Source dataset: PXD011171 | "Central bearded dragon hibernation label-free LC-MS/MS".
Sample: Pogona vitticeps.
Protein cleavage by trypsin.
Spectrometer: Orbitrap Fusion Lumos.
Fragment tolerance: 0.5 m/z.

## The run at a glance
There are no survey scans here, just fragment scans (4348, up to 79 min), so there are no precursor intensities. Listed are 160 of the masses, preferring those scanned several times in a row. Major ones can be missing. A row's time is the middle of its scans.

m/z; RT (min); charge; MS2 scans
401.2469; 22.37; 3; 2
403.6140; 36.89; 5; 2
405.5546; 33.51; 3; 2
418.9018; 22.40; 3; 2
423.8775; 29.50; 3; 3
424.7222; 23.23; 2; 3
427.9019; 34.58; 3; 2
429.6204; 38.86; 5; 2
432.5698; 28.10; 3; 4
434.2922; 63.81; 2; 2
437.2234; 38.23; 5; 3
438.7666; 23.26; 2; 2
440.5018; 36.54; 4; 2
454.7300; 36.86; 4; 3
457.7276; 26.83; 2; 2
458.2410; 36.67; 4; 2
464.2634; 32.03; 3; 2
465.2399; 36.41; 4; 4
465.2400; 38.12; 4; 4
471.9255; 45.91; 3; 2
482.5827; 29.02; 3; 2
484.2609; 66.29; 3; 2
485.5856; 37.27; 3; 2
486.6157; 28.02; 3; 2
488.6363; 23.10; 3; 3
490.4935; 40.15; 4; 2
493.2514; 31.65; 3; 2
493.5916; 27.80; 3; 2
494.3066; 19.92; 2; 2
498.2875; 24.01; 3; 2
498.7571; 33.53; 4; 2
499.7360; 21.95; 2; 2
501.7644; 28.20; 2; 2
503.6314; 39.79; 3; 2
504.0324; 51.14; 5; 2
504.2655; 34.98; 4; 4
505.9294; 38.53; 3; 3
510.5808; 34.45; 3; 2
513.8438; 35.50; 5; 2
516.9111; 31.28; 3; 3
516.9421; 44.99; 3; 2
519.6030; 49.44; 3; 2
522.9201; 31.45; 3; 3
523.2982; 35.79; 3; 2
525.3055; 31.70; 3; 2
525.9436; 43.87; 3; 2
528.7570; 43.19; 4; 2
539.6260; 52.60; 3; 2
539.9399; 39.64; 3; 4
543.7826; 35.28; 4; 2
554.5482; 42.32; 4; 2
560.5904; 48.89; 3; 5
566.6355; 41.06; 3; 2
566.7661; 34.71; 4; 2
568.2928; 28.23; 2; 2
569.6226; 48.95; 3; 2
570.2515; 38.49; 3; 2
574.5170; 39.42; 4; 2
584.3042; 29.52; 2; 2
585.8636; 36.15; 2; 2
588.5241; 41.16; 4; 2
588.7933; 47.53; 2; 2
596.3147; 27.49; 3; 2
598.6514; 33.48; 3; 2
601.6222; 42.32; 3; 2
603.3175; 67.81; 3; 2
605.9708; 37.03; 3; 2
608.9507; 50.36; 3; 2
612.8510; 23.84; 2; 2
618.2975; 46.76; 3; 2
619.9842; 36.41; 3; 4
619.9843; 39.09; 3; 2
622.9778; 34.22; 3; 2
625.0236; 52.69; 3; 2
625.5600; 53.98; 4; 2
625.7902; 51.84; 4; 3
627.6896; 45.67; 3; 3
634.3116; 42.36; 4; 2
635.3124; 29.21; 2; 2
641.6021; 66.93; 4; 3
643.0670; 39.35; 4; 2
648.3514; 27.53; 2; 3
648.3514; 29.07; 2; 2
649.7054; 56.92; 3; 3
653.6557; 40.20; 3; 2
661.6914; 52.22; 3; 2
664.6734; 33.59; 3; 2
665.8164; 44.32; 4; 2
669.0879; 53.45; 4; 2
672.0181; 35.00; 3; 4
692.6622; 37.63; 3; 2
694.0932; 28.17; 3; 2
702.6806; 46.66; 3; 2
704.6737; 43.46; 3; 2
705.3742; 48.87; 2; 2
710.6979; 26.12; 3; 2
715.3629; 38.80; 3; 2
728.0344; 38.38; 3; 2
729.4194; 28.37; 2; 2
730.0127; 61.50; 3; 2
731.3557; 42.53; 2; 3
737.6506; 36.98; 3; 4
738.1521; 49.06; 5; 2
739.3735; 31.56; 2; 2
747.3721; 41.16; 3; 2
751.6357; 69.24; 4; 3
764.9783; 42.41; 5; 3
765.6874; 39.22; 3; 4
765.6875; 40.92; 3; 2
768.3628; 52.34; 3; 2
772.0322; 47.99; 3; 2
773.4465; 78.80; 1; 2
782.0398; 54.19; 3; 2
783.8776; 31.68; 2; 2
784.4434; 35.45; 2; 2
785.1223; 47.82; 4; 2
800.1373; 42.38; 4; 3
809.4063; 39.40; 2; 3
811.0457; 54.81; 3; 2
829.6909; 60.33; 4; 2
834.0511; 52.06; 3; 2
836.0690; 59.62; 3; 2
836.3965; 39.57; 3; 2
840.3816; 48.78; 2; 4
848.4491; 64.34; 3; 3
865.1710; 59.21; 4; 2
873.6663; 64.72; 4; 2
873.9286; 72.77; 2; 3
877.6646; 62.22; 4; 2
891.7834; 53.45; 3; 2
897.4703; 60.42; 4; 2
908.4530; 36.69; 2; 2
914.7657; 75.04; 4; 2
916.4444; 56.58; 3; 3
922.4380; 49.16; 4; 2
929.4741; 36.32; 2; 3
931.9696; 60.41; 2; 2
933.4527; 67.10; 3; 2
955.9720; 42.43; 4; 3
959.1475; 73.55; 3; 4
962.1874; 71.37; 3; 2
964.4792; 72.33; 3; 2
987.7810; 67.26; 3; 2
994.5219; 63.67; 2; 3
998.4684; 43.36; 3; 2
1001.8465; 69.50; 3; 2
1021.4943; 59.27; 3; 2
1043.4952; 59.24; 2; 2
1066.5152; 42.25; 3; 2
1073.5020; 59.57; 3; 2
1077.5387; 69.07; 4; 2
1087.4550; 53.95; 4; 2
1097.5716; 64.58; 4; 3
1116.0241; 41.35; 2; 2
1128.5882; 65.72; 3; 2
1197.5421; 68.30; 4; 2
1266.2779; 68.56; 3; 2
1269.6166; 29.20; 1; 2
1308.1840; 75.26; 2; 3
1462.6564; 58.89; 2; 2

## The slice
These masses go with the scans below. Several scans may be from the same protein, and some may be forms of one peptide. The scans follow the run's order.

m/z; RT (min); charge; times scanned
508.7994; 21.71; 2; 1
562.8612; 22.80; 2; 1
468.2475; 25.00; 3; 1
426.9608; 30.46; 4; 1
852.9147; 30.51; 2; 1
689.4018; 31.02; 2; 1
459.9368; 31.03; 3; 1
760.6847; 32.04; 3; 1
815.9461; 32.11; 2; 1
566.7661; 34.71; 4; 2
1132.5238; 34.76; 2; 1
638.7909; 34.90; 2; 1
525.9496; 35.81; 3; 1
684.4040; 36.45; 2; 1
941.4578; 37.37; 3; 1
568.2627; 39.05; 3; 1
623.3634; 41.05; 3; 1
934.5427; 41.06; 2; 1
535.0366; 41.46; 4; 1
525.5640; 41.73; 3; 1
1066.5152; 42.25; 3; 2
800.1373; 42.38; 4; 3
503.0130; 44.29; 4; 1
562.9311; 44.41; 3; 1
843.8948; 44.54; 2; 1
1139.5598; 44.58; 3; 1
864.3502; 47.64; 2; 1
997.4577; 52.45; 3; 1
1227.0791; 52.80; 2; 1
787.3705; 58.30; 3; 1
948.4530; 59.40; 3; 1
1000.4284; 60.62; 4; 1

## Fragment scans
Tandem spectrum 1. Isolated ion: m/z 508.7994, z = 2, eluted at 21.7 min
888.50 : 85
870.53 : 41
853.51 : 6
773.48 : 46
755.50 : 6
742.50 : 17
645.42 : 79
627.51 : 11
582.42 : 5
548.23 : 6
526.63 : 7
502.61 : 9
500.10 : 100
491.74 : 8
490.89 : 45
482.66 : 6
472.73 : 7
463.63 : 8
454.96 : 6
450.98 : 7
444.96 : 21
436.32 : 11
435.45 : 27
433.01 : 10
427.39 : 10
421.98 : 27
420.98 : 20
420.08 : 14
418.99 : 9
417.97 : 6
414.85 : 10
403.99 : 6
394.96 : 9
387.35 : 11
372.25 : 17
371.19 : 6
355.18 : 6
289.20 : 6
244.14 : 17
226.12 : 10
Interpretation: KDKPLC(cam)KK [99%]
Protein: LIM domain-binding protein 3 isoform X1 (LDB3, A0A6J0ULN4)
Fragment assignments:
- precursor-H2O++, 500.10
- y7, 888.50
- y5, 645.42
- y6, 773.48
- b7, 870.53
- y7++, 444.96
- b2, 244.14
- b3, 372.25
- b6, 742.50
- y6++, 387.35
- b2-H2O, 226.12
- b3-NH3, 355.18
- y4, 548.23
- y6-H2O, 755.50
- b7-NH3, 853.51
- b5, 582.42

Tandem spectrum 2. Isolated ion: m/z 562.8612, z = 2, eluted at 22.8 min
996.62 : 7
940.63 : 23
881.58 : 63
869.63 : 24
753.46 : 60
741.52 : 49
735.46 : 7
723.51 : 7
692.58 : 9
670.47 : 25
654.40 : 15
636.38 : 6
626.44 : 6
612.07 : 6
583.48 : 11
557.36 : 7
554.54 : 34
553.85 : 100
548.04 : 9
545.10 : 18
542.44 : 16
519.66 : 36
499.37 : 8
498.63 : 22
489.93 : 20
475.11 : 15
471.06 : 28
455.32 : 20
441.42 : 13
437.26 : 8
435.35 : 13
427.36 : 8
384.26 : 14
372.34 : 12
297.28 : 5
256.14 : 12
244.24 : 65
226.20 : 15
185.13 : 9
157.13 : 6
Interpretation: SPAKAKAVKPK [99%]
Protein: Histone H1.4 (H1-4, A0A6J0T843)
Fragment assignments:
- precursor-H2O++, 553.85
- y2, 244.24
- b9, 881.58
- b8, 753.46
- y7, 741.52
- y10++, 519.66
- y9++, 471.06
- y6, 670.47
- y8, 869.63
- y9, 940.63
- b10++, 489.93
- b5, 455.32
- y5, 542.44
- y2-H2O, 226.20
- b7, 654.40
- b4, 384.26
- y8++, 435.35
- b9++, 441.42
- b3, 256.14
- y3, 372.34
- b6, 583.48
- b2, 185.13
- b5-H2O, 437.26
- b8-H2O, 735.46
- y7-H2O, 723.51
- b7-H2O, 636.38
- a7, 626.44
- a2, 157.13

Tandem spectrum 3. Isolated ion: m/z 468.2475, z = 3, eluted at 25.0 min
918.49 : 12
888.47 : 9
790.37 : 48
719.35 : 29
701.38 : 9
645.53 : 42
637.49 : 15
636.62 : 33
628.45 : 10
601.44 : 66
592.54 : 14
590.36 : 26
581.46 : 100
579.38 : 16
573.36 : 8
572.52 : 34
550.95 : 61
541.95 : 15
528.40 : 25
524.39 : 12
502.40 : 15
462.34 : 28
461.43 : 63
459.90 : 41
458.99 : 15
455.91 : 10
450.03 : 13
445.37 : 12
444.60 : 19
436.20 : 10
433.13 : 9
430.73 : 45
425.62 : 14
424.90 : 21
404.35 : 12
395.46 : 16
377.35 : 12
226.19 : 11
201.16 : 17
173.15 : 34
Interpretation: LKNEKAEEGGTAR [99%]
Protein: Obscurin isoform X1 (OBSCN, A0ABM5GMK9)
Fragment assignments:
- y11++, 581.46
- y5, 461.43
- y8, 790.37
- y12+++, 430.73
- y12++, 645.53
- y9++, 459.90
- y7, 719.35
- y6, 590.36
- b11++, 579.38
- y9, 918.49
- y10++, 524.39
- y4, 404.35

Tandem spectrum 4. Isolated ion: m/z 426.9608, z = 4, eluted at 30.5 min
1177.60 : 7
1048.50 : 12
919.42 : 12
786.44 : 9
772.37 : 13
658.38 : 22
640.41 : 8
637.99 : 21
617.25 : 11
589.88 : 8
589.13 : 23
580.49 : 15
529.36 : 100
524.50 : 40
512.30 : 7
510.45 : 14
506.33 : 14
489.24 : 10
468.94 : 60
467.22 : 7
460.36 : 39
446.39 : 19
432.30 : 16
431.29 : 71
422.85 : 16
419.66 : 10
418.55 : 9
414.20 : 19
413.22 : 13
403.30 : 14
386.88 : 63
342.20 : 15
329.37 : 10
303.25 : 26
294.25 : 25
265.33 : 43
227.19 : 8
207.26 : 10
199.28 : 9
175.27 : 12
Interpretation: RHHPEDFQEPEKR [99%]
Protein: NADH dehydrogenase [ubiquinone] 1 subunit C2 (NDUFC2, A0A6J0V4Y8)
Fragment assignments:
- y4, 529.36
- b3, 431.29
- b6++, 386.88
- y4++, 265.33
- b8++, 524.50
- b7++, 460.36
- y2, 303.25
- b2, 294.25
- b9++ or y9++, 589.13
- y5, 658.38
- y10++, 637.99
- b3-NH3 or y3-H2O, 414.20
- y3, 432.30
- precursor-H2O++++, 422.85
- a3, 403.30
- b6, 772.37
- b3-H2O, 413.22
- b7, 919.42
- y8, 1048.50
- y1, 175.27
- b5++, 329.37
- y6, 786.44
- y5-H2O or b5-NH3, 640.41
- y7++, 467.22
- y9, 1177.60
- y4-NH3, 512.30

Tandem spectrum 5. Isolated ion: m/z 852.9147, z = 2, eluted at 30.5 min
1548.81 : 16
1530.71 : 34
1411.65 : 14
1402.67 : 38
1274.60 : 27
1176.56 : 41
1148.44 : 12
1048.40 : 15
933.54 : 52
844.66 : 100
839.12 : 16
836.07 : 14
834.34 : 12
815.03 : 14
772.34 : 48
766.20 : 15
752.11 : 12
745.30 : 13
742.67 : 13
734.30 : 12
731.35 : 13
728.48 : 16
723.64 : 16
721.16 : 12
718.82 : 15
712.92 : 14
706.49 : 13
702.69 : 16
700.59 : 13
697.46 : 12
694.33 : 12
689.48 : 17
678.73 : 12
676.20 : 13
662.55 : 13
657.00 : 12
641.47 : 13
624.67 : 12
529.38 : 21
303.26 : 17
Same neutral mass as scan 4, at another charge and at about the same time. The peaks in common include scan 4's b6, y2, y4 and y8.
Interpretation: RHHPEDFQEPEKR [99%]
Protein: NADH dehydrogenase [ubiquinone] 1 subunit C2 (NDUFC2, A0A6J0V4Y8)
Fragment assignments:
- y7, 933.54
- b6, 772.34
- b9, 1176.56
- b11, 1402.67
- b12, 1530.71
- y10, 1274.60
- y4, 529.38
- y2, 303.26
- y12, 1548.81
- y8, 1048.40
- y11, 1411.65
- y11++, 706.49
- y11-H2O++, 697.46

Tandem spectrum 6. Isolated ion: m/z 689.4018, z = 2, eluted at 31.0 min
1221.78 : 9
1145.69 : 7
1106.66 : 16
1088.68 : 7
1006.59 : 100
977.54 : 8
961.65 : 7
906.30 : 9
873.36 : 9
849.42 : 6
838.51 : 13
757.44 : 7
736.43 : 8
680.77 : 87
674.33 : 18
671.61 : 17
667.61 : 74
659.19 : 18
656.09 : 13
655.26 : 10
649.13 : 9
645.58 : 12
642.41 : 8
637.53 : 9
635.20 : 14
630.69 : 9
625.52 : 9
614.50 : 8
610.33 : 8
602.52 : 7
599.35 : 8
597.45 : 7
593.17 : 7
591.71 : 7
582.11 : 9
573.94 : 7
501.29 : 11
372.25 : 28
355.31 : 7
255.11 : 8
Interpretation: SKRPAPVPTATPR [99%]
Protein: LIM domain-binding protein 3 isoform X1 (LDB3, A0A6J0ULN4)
Fragment assignments:
- y10, 1006.59
- precursor-H2O++, 680.77
- b3, 372.25
- b11, 1106.66
- y8, 838.51
- y11++, 582.11
- y2-NH3, 255.11
- y6, 642.41
- b7, 736.43
- y11-NH3, 1145.69
- b12++, 602.52
- b11-H2O, 1088.68

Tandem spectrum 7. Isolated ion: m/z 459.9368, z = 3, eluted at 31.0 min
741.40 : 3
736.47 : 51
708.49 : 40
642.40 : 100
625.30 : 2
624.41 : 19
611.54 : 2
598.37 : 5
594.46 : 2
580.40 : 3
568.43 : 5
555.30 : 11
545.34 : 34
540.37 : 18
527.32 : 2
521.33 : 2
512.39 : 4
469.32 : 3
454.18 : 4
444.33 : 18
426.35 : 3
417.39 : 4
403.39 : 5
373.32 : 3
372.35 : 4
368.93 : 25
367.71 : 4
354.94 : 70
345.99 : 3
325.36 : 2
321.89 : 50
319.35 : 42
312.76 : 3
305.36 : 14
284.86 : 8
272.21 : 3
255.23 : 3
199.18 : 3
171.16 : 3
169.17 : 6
The same neutral mass as scan 6, at another charge and at about the same time. Shared peaks include that scan's b3, b7 and y6.
Interpretation: SKRPAPVPTATPR [99%]
Protein: LIM domain-binding protein 3 isoform X1 (LDB3, A0A6J0ULN4)
Fragment assignments:
- y6, 642.40
- b7, 736.47
- y6++, 321.89
- b6++, 319.35
- y5, 545.34
- b7++, 368.93
- y6-H2O, 624.41
- b5, 540.37
- y4, 444.33
- b3, 372.35
- b8++, 417.39
- a5, 512.39
- b2-NH3, 199.18
- y2-NH3, 255.23
- y4-H2O, 426.35
- y7, 741.40
- y2, 272.21
- b4, 469.32
- y5-H2O, 527.32
- y6-H2O isotope, 625.30

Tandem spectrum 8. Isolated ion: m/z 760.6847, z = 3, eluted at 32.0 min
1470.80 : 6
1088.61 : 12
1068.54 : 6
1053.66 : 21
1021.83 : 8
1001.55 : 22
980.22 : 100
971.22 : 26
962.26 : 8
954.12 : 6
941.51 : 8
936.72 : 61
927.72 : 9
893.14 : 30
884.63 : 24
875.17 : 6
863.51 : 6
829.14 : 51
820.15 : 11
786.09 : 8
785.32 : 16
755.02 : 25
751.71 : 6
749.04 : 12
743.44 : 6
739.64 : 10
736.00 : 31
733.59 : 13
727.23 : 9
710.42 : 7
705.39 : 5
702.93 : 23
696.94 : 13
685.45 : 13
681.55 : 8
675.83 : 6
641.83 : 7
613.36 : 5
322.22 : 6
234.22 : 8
Interpretation: SSM(ox)SSQSVTSGHSPAKNDLESK [99%]
Protein: LIM domain-binding protein 3 isoform X1 (LDB3, A0A6J0ULN4)
Fragment assignments:
- y19++, 980.22
- y18++, 936.72
- y16++, 829.14
- y14++, 736.00
- y17++, 893.14
- y19-H2O++, 971.22
- precursor-H2O+++, 755.02
- y20+++, 702.93
- y9, 1001.55
- y20++, 1053.66
- y15++, 785.32
- y20-H2O+++, 696.94
- y13++, 685.45
- y10, 1088.61
- y16-H2O++, 820.15
- y18-H2O++, 927.72
- y14-H2O++ or y14-NH3++, 727.23
- y2, 234.22
- y12++, 641.83
- b3, 322.22
- y14, 1470.80
- y11++, 613.36
- y6, 705.39

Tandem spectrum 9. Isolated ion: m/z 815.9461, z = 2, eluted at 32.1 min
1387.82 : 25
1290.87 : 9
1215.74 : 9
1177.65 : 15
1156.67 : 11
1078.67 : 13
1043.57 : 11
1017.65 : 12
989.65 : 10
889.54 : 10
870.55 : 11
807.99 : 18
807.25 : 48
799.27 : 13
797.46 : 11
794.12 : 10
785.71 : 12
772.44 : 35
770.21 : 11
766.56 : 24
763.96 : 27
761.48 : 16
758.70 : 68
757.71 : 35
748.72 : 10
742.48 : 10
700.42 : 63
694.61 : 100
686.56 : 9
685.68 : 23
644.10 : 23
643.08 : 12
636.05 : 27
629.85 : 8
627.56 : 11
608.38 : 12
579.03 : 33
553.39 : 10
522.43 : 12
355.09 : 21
Interpretation: DKPLC(cam)KKHAHAINV [99%]
Protein: LIM domain-binding protein 3 isoform X1 (LDB3, A0A6J0ULN4)
Fragment assignments:
- y12++, 694.61
- y13++, 758.70
- b12++, 700.42
- precursor-H2O++, 807.25
- b13++, 757.71
- y12, 1387.82
- b11++, 644.10
- y7, 761.48
- y10, 1177.65
- b9, 1078.67
- b10++, 608.38
- y9, 1017.65
- b7, 870.55
- y5, 553.39
- b8-H2O, 989.65
- y8, 889.54
- b6, 742.48
- y11, 1290.87
- b10, 1215.74

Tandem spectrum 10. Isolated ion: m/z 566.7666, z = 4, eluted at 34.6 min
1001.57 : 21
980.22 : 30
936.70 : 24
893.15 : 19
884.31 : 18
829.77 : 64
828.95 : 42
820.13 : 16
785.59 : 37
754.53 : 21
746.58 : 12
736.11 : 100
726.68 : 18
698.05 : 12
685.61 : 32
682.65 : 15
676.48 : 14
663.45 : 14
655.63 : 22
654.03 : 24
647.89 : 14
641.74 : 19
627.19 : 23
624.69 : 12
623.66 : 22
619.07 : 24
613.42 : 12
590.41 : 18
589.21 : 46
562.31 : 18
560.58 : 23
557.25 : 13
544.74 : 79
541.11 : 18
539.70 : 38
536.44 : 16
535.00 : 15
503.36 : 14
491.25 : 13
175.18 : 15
Relative to scan 8, this peptide measures about 15.99 Da lighter. The peaks in common include scan 8's y12++, y13++, y14++, y15++, y16++, y17++, y18++ and y19++.
Interpretation: SSMSSQSVTSGHSPAKNDLESK [99%]
Protein: LIM domain-binding protein 3 isoform X1 (LDB3, A0A6J0ULN4)
Fragment assignments:
- y14++, 736.11
- y10++, 544.74
- b12++, 589.21
- y16++, 828.95
- y15++, 785.59
- y13++, 685.61
- y19++, 980.22
- y18++, 936.70
- y19+++, 654.03
- y9, 1001.57
- y12++, 641.74
- y17++, 893.15
- precursor-H2O++++, 562.31
- y16-H2O++, 820.13
- b2, 175.18
- y13-H2O++, 676.48
- y14+++, 491.25
- y11++, 613.42

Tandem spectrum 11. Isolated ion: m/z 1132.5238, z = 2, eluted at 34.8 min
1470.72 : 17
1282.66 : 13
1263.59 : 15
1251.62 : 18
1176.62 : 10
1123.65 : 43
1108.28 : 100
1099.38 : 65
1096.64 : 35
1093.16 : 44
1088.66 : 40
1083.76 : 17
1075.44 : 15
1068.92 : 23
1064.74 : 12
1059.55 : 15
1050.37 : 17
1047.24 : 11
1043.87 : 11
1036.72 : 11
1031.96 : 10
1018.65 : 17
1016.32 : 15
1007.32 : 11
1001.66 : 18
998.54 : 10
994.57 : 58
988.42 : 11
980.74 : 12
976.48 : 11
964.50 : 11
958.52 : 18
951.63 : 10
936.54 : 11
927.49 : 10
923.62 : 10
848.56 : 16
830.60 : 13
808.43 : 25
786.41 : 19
Relative to scan 8, the neutral mass is about 16.00 Da lighter. Recurring here: that scan's y9, y10, y14 and y18++.
Interpretation: SSMSSQSVTSGHSPAKNDLESK [90%]
Protein: LIM domain-binding protein 3 isoform X1 (LDB3, A0A6J0ULN4)
Fragment assignments:
- precursor-H2O++, 1123.65
- y10, 1088.66
- y9, 1001.66
- y14, 1470.72
- b13, 1263.59
- b21++, 1059.55
- y12, 1282.66
- y18++, 936.54
- b10-H2O, 964.50
- b19++, 951.63
- b12, 1176.62

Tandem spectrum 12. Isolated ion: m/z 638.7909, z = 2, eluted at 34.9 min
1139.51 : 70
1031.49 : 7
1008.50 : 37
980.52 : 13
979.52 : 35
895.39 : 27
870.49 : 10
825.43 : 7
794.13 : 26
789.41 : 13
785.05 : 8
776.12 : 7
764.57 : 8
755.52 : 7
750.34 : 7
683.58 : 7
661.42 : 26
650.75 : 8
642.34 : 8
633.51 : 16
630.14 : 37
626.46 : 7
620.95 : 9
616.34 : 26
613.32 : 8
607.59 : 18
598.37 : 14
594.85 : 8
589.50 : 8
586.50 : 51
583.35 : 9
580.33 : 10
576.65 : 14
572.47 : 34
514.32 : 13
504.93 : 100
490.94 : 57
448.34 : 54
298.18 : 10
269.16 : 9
Interpretation: HC(cam)ERPTNIYS [99%]
Protein: Biliverdin reductase A (BLVRA, A0ABM5GM06)
Fragment assignments:
- b8++, 504.93
- y9, 1139.51
- b7++, 448.34
- b9++, 586.50
- precursor-H2O++, 630.14
- b8, 1008.50
- y8, 979.52
- b7, 895.39
- y8 isotope, 980.52
- y5-NH3, 580.33
- b2, 298.18
- y2, 269.16
- b4, 583.35

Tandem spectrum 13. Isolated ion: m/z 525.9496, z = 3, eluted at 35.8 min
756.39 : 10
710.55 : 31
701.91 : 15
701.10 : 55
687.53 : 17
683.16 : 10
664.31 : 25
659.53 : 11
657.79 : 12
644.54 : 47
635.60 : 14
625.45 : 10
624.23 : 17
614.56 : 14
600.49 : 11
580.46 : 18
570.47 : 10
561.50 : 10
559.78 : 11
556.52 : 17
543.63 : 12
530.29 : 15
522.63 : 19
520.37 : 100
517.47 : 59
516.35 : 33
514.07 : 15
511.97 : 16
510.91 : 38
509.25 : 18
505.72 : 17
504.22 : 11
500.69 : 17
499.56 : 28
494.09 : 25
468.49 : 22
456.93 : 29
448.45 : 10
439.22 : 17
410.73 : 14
Interpretation: GTIQRAERFPASSR [85%]; else other [15%]
Protein: LIM domain-binding protein 3 isoform X1 (LDB3, A0A6J0ULN4)
Fragment assignments:
- precursor-H2O+++, 520.37
- y5, 517.47
- y9++, 510.91
- b8++, 456.93
- y6, 664.31
- b5, 556.52
- b11++, 614.56

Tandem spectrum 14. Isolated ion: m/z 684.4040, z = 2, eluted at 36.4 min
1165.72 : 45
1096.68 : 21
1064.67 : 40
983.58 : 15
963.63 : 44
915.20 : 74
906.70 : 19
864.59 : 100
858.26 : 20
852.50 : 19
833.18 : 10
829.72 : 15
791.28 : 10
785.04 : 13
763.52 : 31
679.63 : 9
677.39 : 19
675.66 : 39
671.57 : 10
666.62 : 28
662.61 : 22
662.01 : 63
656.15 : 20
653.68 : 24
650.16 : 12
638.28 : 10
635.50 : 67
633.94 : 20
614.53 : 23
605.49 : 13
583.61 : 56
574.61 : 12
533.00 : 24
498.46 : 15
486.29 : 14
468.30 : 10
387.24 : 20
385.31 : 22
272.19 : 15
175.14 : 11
Interpretation: TTTTVTKHILPR [99%]
Protein: LIM domain-binding protein 3 isoform X1 (LDB3, A0A6J0ULN4)
Fragment assignments:
- y7, 864.59
- y5, 635.50
- y10++, 583.61
- y10, 1165.72
- y8, 963.63
- y9, 1064.67
- precursor-H2O++, 675.66
- y6, 763.52
- y9++, 533.00
- y3, 385.31
- b10, 1096.68
- b4-H2O, 387.24
- y11++, 633.94
- b8-H2O, 852.50
- b9, 983.58
- y2, 272.19
- y4, 498.46
- b5-H2O, 486.29
- y1 or a2, 175.14

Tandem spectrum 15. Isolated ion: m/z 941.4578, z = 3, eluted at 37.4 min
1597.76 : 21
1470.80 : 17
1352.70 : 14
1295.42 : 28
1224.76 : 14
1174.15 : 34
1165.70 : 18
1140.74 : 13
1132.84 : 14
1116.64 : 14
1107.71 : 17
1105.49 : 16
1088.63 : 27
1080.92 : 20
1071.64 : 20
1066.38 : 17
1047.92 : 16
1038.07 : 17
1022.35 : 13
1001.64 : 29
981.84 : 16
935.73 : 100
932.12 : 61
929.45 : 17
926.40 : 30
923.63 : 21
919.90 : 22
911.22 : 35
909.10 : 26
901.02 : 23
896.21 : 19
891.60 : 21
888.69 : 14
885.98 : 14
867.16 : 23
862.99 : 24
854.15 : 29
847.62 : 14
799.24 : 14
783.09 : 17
Relative to scan 11, the neutral mass is about 558.32 Da heavier. The peaks in common include scan 11's y9, y10 and y14.
Interpretation: TTSIRSSMSSQSVTSGHSPAKNDLESK [90%]
Protein: LIM domain-binding protein 3 isoform X1 (LDB3, A0A6J0ULN4)
Fragment assignments:
- precursor-H2O+++, 935.73
- b18++, 911.22
- b23++, 1174.15
- y9, 1001.64
- b25++, 1295.42
- y10, 1088.63
- b16, 1597.76
- y10-NH3, 1071.64
- y14, 1470.80
- b22-H2O++, 1107.71
- b13, 1352.70
- y22++, 1132.84
- b22++, 1116.64

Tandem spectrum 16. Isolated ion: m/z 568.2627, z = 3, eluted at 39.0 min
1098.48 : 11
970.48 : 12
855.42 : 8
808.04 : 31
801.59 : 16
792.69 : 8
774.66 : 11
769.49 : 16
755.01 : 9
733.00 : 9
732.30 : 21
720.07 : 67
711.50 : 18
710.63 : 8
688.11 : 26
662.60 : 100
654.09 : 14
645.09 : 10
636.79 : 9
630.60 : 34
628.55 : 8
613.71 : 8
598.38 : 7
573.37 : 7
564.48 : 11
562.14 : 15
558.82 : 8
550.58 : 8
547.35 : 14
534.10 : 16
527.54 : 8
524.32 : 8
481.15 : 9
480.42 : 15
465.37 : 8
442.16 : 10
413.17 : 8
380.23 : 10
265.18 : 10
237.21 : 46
Interpretation: TYDPQKDFEEM(ox)RK [99%]
Protein: Cytochrome c oxidase subunit 6C (COX6C, A0ABM5GCA5)
Fragment assignments:
- y10++, 662.60
- y11++, 720.07
- a2, 237.21
- y12++, 801.59
- y11+++, 480.42
- y7, 970.48
- y8, 1098.48
- y10+++, 442.16
- b2, 265.18
- b3, 380.23
- y9++, 613.71
- y6, 855.42

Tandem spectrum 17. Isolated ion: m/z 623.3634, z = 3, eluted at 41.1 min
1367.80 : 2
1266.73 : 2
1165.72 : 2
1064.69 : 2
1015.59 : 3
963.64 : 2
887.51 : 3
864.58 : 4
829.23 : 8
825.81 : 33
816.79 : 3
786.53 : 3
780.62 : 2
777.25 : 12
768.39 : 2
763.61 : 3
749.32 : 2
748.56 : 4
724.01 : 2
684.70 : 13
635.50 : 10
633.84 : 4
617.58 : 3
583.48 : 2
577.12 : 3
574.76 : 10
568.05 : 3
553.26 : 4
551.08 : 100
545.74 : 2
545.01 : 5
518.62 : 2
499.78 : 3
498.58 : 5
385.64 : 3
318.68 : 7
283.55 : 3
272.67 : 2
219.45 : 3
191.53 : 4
Compared with scan 14, the neutral mass is about 500.27 Da heavier. Recurring here: that scan's y3, y4, y5, y6, y7, y8, y9 and y10.
Interpretation: FAPGKTTTTVTKHILPR [99%]
Protein: LIM domain-binding protein 3 isoform X1 (LDB3, A0A6J0ULN4)
Fragment assignments:
- y15+++, 551.08
- y15++, 825.81
- y12++, 684.70
- y14++, 777.25
- y16+++ or y10-H2O++, 574.76
- y5, 635.50
- y5++, 318.68
- y4, 498.58
- y7, 864.58
- y13++, 748.56
- y3, 385.64
- b2, 219.45
- y6, 763.61
- y15-H2O++, 816.79
- b8-H2O, 786.53
- y14+++, 518.62
- y9, 1064.69
- y10, 1165.72
- y8, 963.64

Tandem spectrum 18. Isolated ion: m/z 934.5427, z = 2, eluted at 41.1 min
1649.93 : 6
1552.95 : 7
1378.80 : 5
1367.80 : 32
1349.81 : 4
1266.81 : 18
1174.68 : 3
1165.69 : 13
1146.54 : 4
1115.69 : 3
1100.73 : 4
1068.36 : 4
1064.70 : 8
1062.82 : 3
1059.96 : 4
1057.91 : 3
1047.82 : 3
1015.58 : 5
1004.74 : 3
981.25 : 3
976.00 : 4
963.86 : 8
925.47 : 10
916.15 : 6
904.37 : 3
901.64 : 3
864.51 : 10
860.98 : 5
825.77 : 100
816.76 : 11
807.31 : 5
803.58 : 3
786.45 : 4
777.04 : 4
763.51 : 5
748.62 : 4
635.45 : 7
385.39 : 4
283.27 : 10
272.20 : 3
The same neutral mass as scan 17, at another charge and at about the same time. Recurring here: scan 17's y5, y6, y7, y9, y10, y13++, y14++ and y15++.
Interpretation: FAPGKTTTTVTKHILPR [99%]
Protein: LIM domain-binding protein 3 isoform X1 (LDB3, A0A6J0ULN4)
Fragment assignments:
- y15++, 825.77
- y12, 1367.80
- y11, 1266.81
- y10, 1165.69
- y15-H2O++, 816.76
- y7, 864.51
- precursor-H2O++, 925.47
- y9, 1064.70
- y5, 635.45
- y14, 1552.95
- y15, 1649.93
- y16++, 860.98
- y6, 763.51
- b8-H2O, 786.45
- y13++, 748.62
- y3, 385.39
- y14++, 777.04
- y12-H2O, 1349.81
- y2, 272.20
- b10, 1004.74

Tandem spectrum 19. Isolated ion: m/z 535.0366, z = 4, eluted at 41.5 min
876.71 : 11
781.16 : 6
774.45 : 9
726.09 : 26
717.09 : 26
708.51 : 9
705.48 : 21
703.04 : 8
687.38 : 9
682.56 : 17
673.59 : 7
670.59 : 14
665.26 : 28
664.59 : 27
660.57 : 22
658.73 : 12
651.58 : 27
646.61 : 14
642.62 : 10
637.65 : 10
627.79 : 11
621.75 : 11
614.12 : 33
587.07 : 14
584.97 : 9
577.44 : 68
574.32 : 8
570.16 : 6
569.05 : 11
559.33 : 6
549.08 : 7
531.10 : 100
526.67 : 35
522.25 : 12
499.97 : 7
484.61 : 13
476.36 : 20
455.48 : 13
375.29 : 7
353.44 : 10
Interpretation: KQETSISHSSSFLKTTSIR [99%]
Protein: LIM domain-binding protein 3 isoform X1 (LDB3, A0A6J0ULN4)
Fragment assignments:
- y5, 577.44
- y9++, 526.67
- y11++, 614.12
- b12-H2O++, 651.58
- b13++ or y13-H2O++, 717.09
- y13++, 726.09
- b12++, 660.57
- y6, 705.48
- y4, 476.36
- y12++, 682.56
- y18+++ or b6-NH3, 670.59
- b11++, 587.07
- y12+++, 455.48
- y13+++, 484.61
- y14+++, 522.25
- y16++, 876.71
- y6++, 353.44
- b6, 687.38
- y16+++, 584.97
- b7, 774.45
- b5, 574.32
- y12-H2O++, 673.59
- y3, 375.29
- b9++, 499.97
- b14++, 781.16
- y5-H2O, 559.33

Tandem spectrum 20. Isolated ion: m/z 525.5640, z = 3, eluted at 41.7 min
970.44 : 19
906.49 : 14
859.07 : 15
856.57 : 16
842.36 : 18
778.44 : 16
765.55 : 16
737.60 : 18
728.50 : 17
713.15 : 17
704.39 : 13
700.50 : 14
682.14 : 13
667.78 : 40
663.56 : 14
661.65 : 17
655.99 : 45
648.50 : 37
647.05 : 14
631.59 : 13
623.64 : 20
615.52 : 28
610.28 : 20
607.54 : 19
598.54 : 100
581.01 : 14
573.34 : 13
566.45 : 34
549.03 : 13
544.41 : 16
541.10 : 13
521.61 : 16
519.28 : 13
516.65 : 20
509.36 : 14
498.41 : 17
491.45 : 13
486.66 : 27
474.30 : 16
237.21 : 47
Compared with scan 16, the neutral mass is about 128.10 Da lighter. Shifted by that mass, divided by the ion's charge: scan 16's y7 to 842.36 (y6 here), y8 to 970.44 (y7 here), y10++ to 598.54 (y9++ here), y11++ to 655.99 (y10++ here), y12++ to 737.60 (y11++ here).
Interpretation: TYDPQKDFEEM(ox)R [98%]
Protein: Cytochrome c oxidase subunit 6C (COX6C, A0ABM5GCA5)
Fragment assignments:
- y9++, 598.54
- a2, 237.21
- y10++, 655.99
- y7, 970.44
- y11++, 737.60
- y6, 842.36
- b8++, 498.41
- y11-H2O++, 728.50

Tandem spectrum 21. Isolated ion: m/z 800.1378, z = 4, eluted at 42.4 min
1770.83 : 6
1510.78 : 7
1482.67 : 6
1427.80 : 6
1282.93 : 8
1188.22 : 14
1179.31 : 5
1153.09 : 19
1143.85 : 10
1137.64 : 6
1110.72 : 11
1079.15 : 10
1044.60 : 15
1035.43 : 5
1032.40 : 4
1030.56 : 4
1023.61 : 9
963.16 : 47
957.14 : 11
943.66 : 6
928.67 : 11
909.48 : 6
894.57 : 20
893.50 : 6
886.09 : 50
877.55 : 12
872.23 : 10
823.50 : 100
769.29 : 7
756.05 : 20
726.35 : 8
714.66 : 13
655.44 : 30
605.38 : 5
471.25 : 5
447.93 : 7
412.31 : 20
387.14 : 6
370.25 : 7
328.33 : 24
Interpretation: SPGQTYTSAPASHGPAPYPGYSEAPAPASKPR [90%]
Protein: LIM domain-binding protein 3 isoform X1 (LDB3, A0A6J0ULN4)
Fragment assignments:
- y8, 823.50
- b18++, 886.09
- b20++, 963.16
- y6, 655.44
- y6++, 328.33
- y9, 894.57
- y8++, 412.31
- b16++, 756.05
- b21++ or b11-NH3, 1044.60
- b24++, 1188.22
- y14++, 714.66
- y9-NH3 or b18-NH3++, 877.55
- y11, 1110.72
- y18++, 928.67
- y19++, 957.14
- b22-H2O++, 1079.15
- y10, 1023.61
- y26++, 1282.93
- y7, 726.35
- b16, 1510.78
- y9++, 447.93
- b4, 370.25
- y23+++, 769.29
- y28+++, 943.66
- y14, 1427.80
- b9, 893.50
- b18, 1770.83
- b21-H2O++, 1035.43
- b24-H2O++, 1179.31
- b5, 471.25

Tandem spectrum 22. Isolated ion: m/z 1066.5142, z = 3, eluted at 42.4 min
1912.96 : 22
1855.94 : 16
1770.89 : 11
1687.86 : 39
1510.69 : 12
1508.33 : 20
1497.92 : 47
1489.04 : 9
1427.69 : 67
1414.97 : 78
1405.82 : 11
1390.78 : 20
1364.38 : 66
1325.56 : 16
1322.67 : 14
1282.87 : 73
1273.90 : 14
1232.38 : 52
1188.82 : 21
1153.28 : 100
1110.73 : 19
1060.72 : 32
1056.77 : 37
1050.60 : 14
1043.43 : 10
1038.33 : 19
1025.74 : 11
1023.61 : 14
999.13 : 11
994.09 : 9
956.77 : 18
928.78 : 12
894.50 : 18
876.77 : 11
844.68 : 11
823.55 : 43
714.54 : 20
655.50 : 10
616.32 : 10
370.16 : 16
Same neutral mass as scan 21, in a different charge state and at about the same time. Recurring here: that scan's y9, y10, y11, y14, y14++, y18++, y19++ and y26++.
Interpretation: SPGQTYTSAPASHGPAPYPGYSEAPAPASKPR [99%]
Protein: LIM domain-binding protein 3 isoform X1 (LDB3, A0A6J0ULN4)
Fragment assignments:
- y23++, 1153.28
- y28++, 1414.97
- y26++, 1282.87
- y14, 1427.69
- y27++, 1364.38
- y25++, 1232.38
- y8, 823.55
- y16, 1687.86
- precursor-H2O+++, 1060.72
- y19, 1912.96
- y24++, 1188.82
- y14++, 714.54
- b29-H2O++, 1390.78
- y11, 1110.73
- y9, 894.50
- y19++, 956.77
- y18, 1855.94
- b14-NH3, 1325.56
- b4, 370.16
- y10, 1023.61
- b16, 1510.69
- y18++, 928.78
- y16++, 844.68
- b18, 1770.89
- y20++, 1025.74
- y28-H2O++, 1405.82
- y6, 655.50
- b11-H2O, 1043.43
- b6-H2O, 616.32

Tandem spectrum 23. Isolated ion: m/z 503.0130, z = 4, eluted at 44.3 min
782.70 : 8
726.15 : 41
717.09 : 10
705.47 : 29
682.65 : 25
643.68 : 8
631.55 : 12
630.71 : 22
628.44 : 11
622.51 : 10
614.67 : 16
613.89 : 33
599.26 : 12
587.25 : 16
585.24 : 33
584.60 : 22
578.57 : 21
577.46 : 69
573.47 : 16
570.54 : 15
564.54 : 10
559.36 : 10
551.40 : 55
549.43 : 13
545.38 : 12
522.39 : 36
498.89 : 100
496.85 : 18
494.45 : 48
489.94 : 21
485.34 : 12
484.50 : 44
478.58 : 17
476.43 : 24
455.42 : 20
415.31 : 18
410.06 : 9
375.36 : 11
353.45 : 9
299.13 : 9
Compared with scan 19, the neutral mass is about 128.09 Da lighter. The peaks in common include that scan's y5, y6, y6++, y11++, y12++, y13++, y13+++ and y14+++. Shifted by that mass: scan 19's b6 to 559.36 (b5 here).
Interpretation: QETSISHSSSFLKTTSIR [99%]
Protein: LIM domain-binding protein 3 isoform X1 (LDB3, A0A6J0ULN4)
Fragment assignments:
- precursor-H2O++++, 498.89
- y5, 577.46
- y15+++, 551.40
- y13+++, 484.50
- y13++, 726.15
- y14+++, 522.39
- y11++, 613.89
- y6, 705.47
- y12++, 682.65
- y4, 476.43
- y5 isotope, 578.57
- y10++, 570.54
- y3, 375.36
- b5, 559.36
- b13++ or y13-H2O++, 717.09
- y6++, 353.45
- y14++, 782.70

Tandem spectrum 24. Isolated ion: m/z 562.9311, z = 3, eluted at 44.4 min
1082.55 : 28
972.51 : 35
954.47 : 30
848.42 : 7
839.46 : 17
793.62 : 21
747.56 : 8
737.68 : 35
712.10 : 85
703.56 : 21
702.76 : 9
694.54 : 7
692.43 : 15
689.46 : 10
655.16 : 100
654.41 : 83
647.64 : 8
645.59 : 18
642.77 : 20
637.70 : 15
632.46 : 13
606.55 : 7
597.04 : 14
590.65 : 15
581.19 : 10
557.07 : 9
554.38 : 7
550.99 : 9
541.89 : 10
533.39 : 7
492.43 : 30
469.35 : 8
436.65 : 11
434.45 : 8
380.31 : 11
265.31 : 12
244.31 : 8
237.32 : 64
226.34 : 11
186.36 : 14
Compared with scan 16, this peptide measures about 15.99 Da lighter. The peaks in common include that scan's b2 and b3. Shifted by that mass, divided by the ion's charge: scan 16's y6 to 839.46, y7 to 954.47, y8 to 1082.55, y10++ to 654.41, y10+++ to 436.65.
Interpretation: TYDPQKDFEEMRK [99%]
Protein: Cytochrome c oxidase subunit 6C (COX6C, A0ABM5GCA5)
Fragment assignments:
- y11++, 712.10
- y10++, 654.41
- a2, 237.32
- y7, 954.47
- y8, 1082.55
- y12++, 793.62
- y10-H2O++, 645.59
- y6, 839.46
- y5, 692.43
- y9-H2O++, 597.04
- b2, 265.31
- y10+++, 436.65
- b3, 380.31
- y8++, 541.89
- precursor-H2O+++, 557.07
- y3, 434.45
- b7, 848.42

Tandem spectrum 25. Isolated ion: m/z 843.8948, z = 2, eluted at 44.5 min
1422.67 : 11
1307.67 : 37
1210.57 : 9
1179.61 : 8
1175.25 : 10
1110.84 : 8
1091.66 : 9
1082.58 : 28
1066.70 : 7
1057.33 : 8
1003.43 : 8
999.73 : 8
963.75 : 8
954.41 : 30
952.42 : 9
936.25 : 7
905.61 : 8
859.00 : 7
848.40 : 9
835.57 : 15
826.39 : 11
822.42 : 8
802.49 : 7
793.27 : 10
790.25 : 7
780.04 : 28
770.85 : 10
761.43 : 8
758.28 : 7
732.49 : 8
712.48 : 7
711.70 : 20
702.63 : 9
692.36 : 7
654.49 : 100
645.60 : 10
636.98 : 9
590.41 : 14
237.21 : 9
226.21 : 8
The same neutral mass as scan 24, at another charge and at about the same time. Recurring here: that scan's b7, y5, y7, y8, y10++, y11++ and y12++.
Interpretation: TYDPQKDFEEMRK [99%]
Protein: Cytochrome c oxidase subunit 6C (COX6C, A0ABM5GCA5)
Fragment assignments:
- y10++, 654.49
- y10, 1307.67
- y7, 954.41
- y8, 1082.58
- y11++, 711.70
- y11, 1422.67
- y12++, 793.27
- b12++, 770.85
- b7, 848.40
- a2, 237.21
- y9, 1210.57
- y6-NH3, 822.42
- y5, 692.36

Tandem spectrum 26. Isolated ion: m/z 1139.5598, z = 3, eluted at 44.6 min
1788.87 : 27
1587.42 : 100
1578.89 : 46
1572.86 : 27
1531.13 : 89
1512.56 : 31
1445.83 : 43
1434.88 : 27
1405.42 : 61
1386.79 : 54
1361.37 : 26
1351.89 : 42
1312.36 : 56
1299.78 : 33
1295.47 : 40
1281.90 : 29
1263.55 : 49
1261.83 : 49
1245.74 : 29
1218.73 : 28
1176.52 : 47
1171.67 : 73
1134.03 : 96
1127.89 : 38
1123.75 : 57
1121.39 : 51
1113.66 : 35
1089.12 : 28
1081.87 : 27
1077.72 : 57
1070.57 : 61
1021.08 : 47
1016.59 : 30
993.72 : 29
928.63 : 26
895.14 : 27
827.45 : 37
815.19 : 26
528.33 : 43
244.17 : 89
Compared with scan 10, this peptide measures about 1152.62 Da heavier. Shifted by that mass, divided by the ion's charge: scan 10's y10++ to 1121.39 (y22++ here), y13++ to 1261.83 (y25++ here), y14++ to 1312.36 (y26++ here), y16++ to 1405.42 (y28++ here), y18++ to 1512.56 (y30++ here).
Interpretation: SSMSSQSVTSGHSPAKNDLESKTGSVIADGNIPK [99%]
Protein: LIM domain-binding protein 3 isoform X1 (LDB3, A0A6J0ULN4)
Fragment assignments:
- b32++, 1587.42
- b31++, 1531.13
- y2, 244.17
- y12, 1171.67
- y28++, 1405.42
- y11, 1070.57
- y21++, 1077.72
- b22++, 1123.75
- y26++, 1312.36
- y14, 1386.79
- y22++, 1121.39
- y25++, 1261.83
- b13, 1263.55
- b31+++, 1021.08
- b12, 1176.52
- y5, 528.33
- b26++, 1295.47
- y8, 827.45
- y13, 1299.78
- y30++, 1512.56
- y19++, 993.72
- y32+++, 1081.87
- b18++, 895.14
- b18, 1788.87
- y27++, 1361.37
- y16++, 815.19

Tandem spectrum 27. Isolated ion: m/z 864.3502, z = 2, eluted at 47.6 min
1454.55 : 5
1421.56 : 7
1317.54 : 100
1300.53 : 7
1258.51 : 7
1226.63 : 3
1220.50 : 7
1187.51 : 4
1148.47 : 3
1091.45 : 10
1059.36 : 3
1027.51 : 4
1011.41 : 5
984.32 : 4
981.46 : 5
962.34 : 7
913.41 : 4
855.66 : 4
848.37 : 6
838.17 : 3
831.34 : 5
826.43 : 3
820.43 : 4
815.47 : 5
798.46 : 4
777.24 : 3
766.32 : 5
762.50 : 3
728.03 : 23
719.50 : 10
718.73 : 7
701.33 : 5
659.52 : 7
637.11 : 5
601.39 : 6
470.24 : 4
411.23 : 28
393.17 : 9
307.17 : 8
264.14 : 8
Interpretation: SWHPEEFNC(cam)AYC(cam)K [99%]
Protein: LIM domain-binding protein 3 isoform X1 (LDB3, A0A6J0ULN4)
Fragment assignments:
- y10, 1317.54
- b3, 411.23
- y11++, 728.03
- y8, 1091.45
- b3-H2O, 393.17
- y2, 307.17
- b10, 1258.51
- y10-NH3, 1300.53
- y10++, 659.52
- y9, 1220.50
- b11, 1421.56
- y7, 962.34
- y6, 815.47
- y5, 701.33
- y11, 1454.55
- b6, 766.32
- y3, 470.24
- b7, 913.41
- b8, 1027.51
- b9, 1187.51

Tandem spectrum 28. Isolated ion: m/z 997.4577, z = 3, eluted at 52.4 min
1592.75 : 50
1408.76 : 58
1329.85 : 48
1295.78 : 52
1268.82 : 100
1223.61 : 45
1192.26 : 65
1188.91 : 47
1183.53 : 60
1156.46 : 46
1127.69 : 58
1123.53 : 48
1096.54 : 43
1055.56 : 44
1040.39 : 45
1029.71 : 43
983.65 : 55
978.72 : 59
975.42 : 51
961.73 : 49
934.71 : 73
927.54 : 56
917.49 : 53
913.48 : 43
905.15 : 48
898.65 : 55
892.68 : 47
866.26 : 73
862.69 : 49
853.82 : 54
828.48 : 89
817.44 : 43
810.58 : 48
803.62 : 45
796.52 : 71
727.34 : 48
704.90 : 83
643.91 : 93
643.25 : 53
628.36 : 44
Interpretation: SGSTGPEM(ox)FNVGSMPSPQQQVTVGQMHR [90%]
Protein: Talin-2 (TLN2, A0ABM5EYZ9)
Fragment assignments:
- y7, 828.48
- y17++, 934.71
- y10, 1183.53
- y12, 1408.76
- y8, 927.54
- y14, 1592.75
- y15++, 862.69
- b11, 1123.53
- y24++, 1329.85
- y6, 727.34
- y9, 1055.56
- y5, 628.36

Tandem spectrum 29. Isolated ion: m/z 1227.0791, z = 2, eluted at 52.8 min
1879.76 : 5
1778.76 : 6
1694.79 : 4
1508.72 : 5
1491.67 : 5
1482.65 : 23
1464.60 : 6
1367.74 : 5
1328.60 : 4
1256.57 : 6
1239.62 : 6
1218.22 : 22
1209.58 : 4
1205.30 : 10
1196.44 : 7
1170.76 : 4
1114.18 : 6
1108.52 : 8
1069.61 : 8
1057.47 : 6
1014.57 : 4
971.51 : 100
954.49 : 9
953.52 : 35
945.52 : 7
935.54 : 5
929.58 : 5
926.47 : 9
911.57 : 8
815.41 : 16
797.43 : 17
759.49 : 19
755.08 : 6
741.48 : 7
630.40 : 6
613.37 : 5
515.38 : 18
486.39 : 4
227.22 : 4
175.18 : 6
Interpretation: ILAQMTGTEYMQDPDEDALRR [99%]
Protein: LIM domain-binding protein 3 isoform X1 (LDB3, A0A6J0ULN4)
Fragment assignments:
- y8, 971.51
- y8-H2O, 953.52
- b13, 1482.65
- precursor-H2O++, 1218.22
- y6, 759.49
- y4, 515.38
- b10, 1108.52
- y6-H2O, 741.48
- b9, 945.52
- b13-H2O, 1464.60
- b11, 1239.62
- y15-NH3, 1778.76
- y1, 175.18
- y19++, 1114.18
- y12++, 755.08
- y16-NH3, 1879.76
- y12-NH3, 1491.67
- y5-NH3, 613.37
- b12, 1367.74
- y12, 1508.72
- y17++, 1014.57
- b15, 1694.79
- b2, 227.22
- y20++, 1170.76
- y11-NH3, 1328.60

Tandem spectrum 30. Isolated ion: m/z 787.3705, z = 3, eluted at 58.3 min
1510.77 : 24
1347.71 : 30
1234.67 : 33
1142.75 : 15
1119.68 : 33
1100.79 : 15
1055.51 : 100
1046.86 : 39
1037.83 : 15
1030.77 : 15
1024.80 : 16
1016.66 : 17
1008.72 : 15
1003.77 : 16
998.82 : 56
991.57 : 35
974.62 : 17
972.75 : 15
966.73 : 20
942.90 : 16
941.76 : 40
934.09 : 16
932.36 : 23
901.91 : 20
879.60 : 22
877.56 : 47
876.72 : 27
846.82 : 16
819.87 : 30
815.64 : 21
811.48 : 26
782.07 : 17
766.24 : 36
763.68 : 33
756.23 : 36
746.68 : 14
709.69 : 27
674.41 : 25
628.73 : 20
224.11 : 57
Interpretation: SYNDELQYLDKIDKNC(cam)WR [99%]
Protein: RNA-splicing ligase RtcB homolog (RTCB, A0A6J0UF42)
Fragment assignments:
- y16++, 1055.51
- y15++, 998.82
- y11++, 756.23
- y7, 991.57
- y8, 1119.68
- y9, 1234.67
- y10, 1347.71
- y12++, 819.87
- y13++, 876.72
- y10++, 674.41
- y11, 1510.77
- y7-NH3, 974.62

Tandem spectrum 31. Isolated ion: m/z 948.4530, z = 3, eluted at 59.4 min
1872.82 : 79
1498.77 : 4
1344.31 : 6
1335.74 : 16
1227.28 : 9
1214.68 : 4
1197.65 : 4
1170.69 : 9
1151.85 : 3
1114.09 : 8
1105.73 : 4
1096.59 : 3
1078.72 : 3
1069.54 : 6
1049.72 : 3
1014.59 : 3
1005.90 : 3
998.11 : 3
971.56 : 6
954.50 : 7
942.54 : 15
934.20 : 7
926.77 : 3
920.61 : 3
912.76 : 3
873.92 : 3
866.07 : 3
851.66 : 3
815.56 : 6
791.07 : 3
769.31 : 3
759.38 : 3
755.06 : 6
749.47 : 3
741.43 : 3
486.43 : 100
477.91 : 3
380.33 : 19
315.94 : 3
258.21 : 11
Relative to scan 29, the neutral mass is about 390.19 Da heavier. Shared peaks include scan 29's y6, y8, y12++, y17++, y19++ and y20++. Moved by the same mass: scan 29's b9 to 1335.74 (b12 here), b10 to 1498.77 (b13 here), b13 to 1872.82 (b16 here).
Interpretation: SFRILAQMTGTEYMQDPDEDALRR [99%]
Protein: LIM domain-binding protein 3 isoform X1 (LDB3, A0A6J0ULN4)
Fragment assignments:
- y8++ or b4-H2O, 486.43
- b16, 1872.82
- y6++, 380.33
- b12, 1335.74
- precursor-H2O+++, 942.54
- y4++, 258.21
- y21++, 1227.28
- y20++, 1170.69
- y19++, 1114.09
- y8-NH3, 954.50
- y8, 971.56
- b14++, 815.56
- y12++, 755.06
- y10, 1214.68
- b13, 1498.77
- b10, 1105.73
- y10-NH3, 1197.65
- y18++, 1078.72
- y6, 759.38
- y5++, 315.94
- y17++, 1014.59

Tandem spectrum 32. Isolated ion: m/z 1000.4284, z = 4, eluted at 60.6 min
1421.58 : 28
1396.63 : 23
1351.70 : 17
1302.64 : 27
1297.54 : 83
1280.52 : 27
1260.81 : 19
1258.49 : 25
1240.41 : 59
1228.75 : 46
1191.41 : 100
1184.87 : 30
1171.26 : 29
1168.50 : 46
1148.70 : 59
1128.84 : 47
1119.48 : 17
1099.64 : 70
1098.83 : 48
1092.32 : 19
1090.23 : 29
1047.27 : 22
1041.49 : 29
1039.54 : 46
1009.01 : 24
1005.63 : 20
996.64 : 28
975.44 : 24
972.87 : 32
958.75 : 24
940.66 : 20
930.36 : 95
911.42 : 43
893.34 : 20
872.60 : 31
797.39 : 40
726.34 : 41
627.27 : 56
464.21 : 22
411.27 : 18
Relative to scan 27, the neutral mass is about 2271.00 Da heavier. Recurring here: that scan's b3, b10 and b11.
Interpretation: SWHPEEFNC(cam)AYC(cam)KTSLADVC(cam)FVEEQNAVYC(cam)ER [99%]
Protein: LIM domain-binding protein 3 isoform X1 (LDB3, A0A6J0ULN4)
Fragment assignments:
- y10, 1297.54
- b19++, 1148.70
- y4, 627.27
- b18++, 1098.83
- y9, 1168.50
- b20++, 1228.75
- y8, 1039.54
- y7, 911.42
- y5, 726.34
- y6, 797.39
- b18-H2O++, 1090.23
- b17++, 1041.49
- b11, 1421.58
- y10-NH3, 1280.52
- b10, 1258.49
- y11, 1396.63
- y3, 464.21
- y7-H2O, 893.34
- b3, 411.27
- b22++, 1351.70

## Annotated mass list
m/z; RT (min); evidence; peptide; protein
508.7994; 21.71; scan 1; KDKPLC(cam)KK; LDB3
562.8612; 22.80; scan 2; SPAKAKAVKPK; H1-4
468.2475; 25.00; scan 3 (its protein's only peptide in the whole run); LKNEKAEEGGTAR; OBSCN (rests on one peptide)
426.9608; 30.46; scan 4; RHHPEDFQEPEKR; NDUFC2
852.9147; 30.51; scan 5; RHHPEDFQEPEKR; NDUFC2
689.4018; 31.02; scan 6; SKRPAPVPTATPR; LDB3
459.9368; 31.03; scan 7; SKRPAPVPTATPR; LDB3
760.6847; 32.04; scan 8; SSM(ox)SSQSVTSGHSPAKNDLESK; LDB3
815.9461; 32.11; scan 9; DKPLC(cam)KKHAHAINV; LDB3
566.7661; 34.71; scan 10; SSMSSQSVTSGHSPAKNDLESK; LDB3
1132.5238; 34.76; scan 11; SSMSSQSVTSGHSPAKNDLESK; LDB3
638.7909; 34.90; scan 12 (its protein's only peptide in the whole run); HC(cam)ERPTNIYS; BLVRA (rests on one peptide)
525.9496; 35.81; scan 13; GTIQRAERFPASSR; LDB3
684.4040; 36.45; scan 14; TTTTVTKHILPR; LDB3
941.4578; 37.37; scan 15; TTSIRSSMSSQSVTSGHSPAKNDLESK; LDB3
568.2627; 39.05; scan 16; TYDPQKDFEEM(ox)RK; COX6C
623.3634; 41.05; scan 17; FAPGKTTTTVTKHILPR; LDB3
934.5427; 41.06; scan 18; FAPGKTTTTVTKHILPR; LDB3
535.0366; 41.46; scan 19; KQETSISHSSSFLKTTSIR; LDB3
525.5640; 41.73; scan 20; TYDPQKDFEEM(ox)R; COX6C
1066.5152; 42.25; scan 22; SPGQTYTSAPASHGPAPYPGYSEAPAPASKPR; LDB3
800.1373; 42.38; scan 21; SPGQTYTSAPASHGPAPYPGYSEAPAPASKPR; LDB3
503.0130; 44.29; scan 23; QETSISHSSSFLKTTSIR; LDB3
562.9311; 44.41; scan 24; TYDPQKDFEEMRK; COX6C
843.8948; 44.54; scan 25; TYDPQKDFEEMRK; COX6C
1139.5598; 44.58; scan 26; SSMSSQSVTSGHSPAKNDLESKTGSVIADGNIPK; LDB3
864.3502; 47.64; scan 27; SWHPEEFNC(cam)AYC(cam)K; LDB3
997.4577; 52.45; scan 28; SGSTGPEM(ox)FNVGSMPSPQQQVTVGQMHR; TLN2
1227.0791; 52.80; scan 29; ILAQMTGTEYMQDPDEDALRR; LDB3
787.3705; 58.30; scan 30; SYNDELQYLDKIDKNC(cam)WR; RTCB
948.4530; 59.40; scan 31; SFRILAQMTGTEYMQDPDEDALRR; LDB3
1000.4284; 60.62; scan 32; SWHPEEFNC(cam)AYC(cam)KTSLADVC(cam)FVEEQNAVYC(cam)ER; LDB3

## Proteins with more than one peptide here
- Scans 1, 6, 7, 8, 9, 10, 11, 13, 14, 15, 17, 18, 19, 21, 22, 23, 26, 27, 29, 31 and 32: 16 peptides of LIM domain-binding protein 3 isoform X1 (LDB3, A0A6J0ULN4). These scans cover residues 83-95, 147-199, 287-310, 467-498, 555-571, 602-615, 637-668 and 781-795 of its 795 residues.
- Scans 16, 20, 24 and 25: 2 peptides of Cytochrome c oxidase subunit 6C (COX6C, A0ABM5GCA5). These scans cover residues 54-66 of its 77 residues.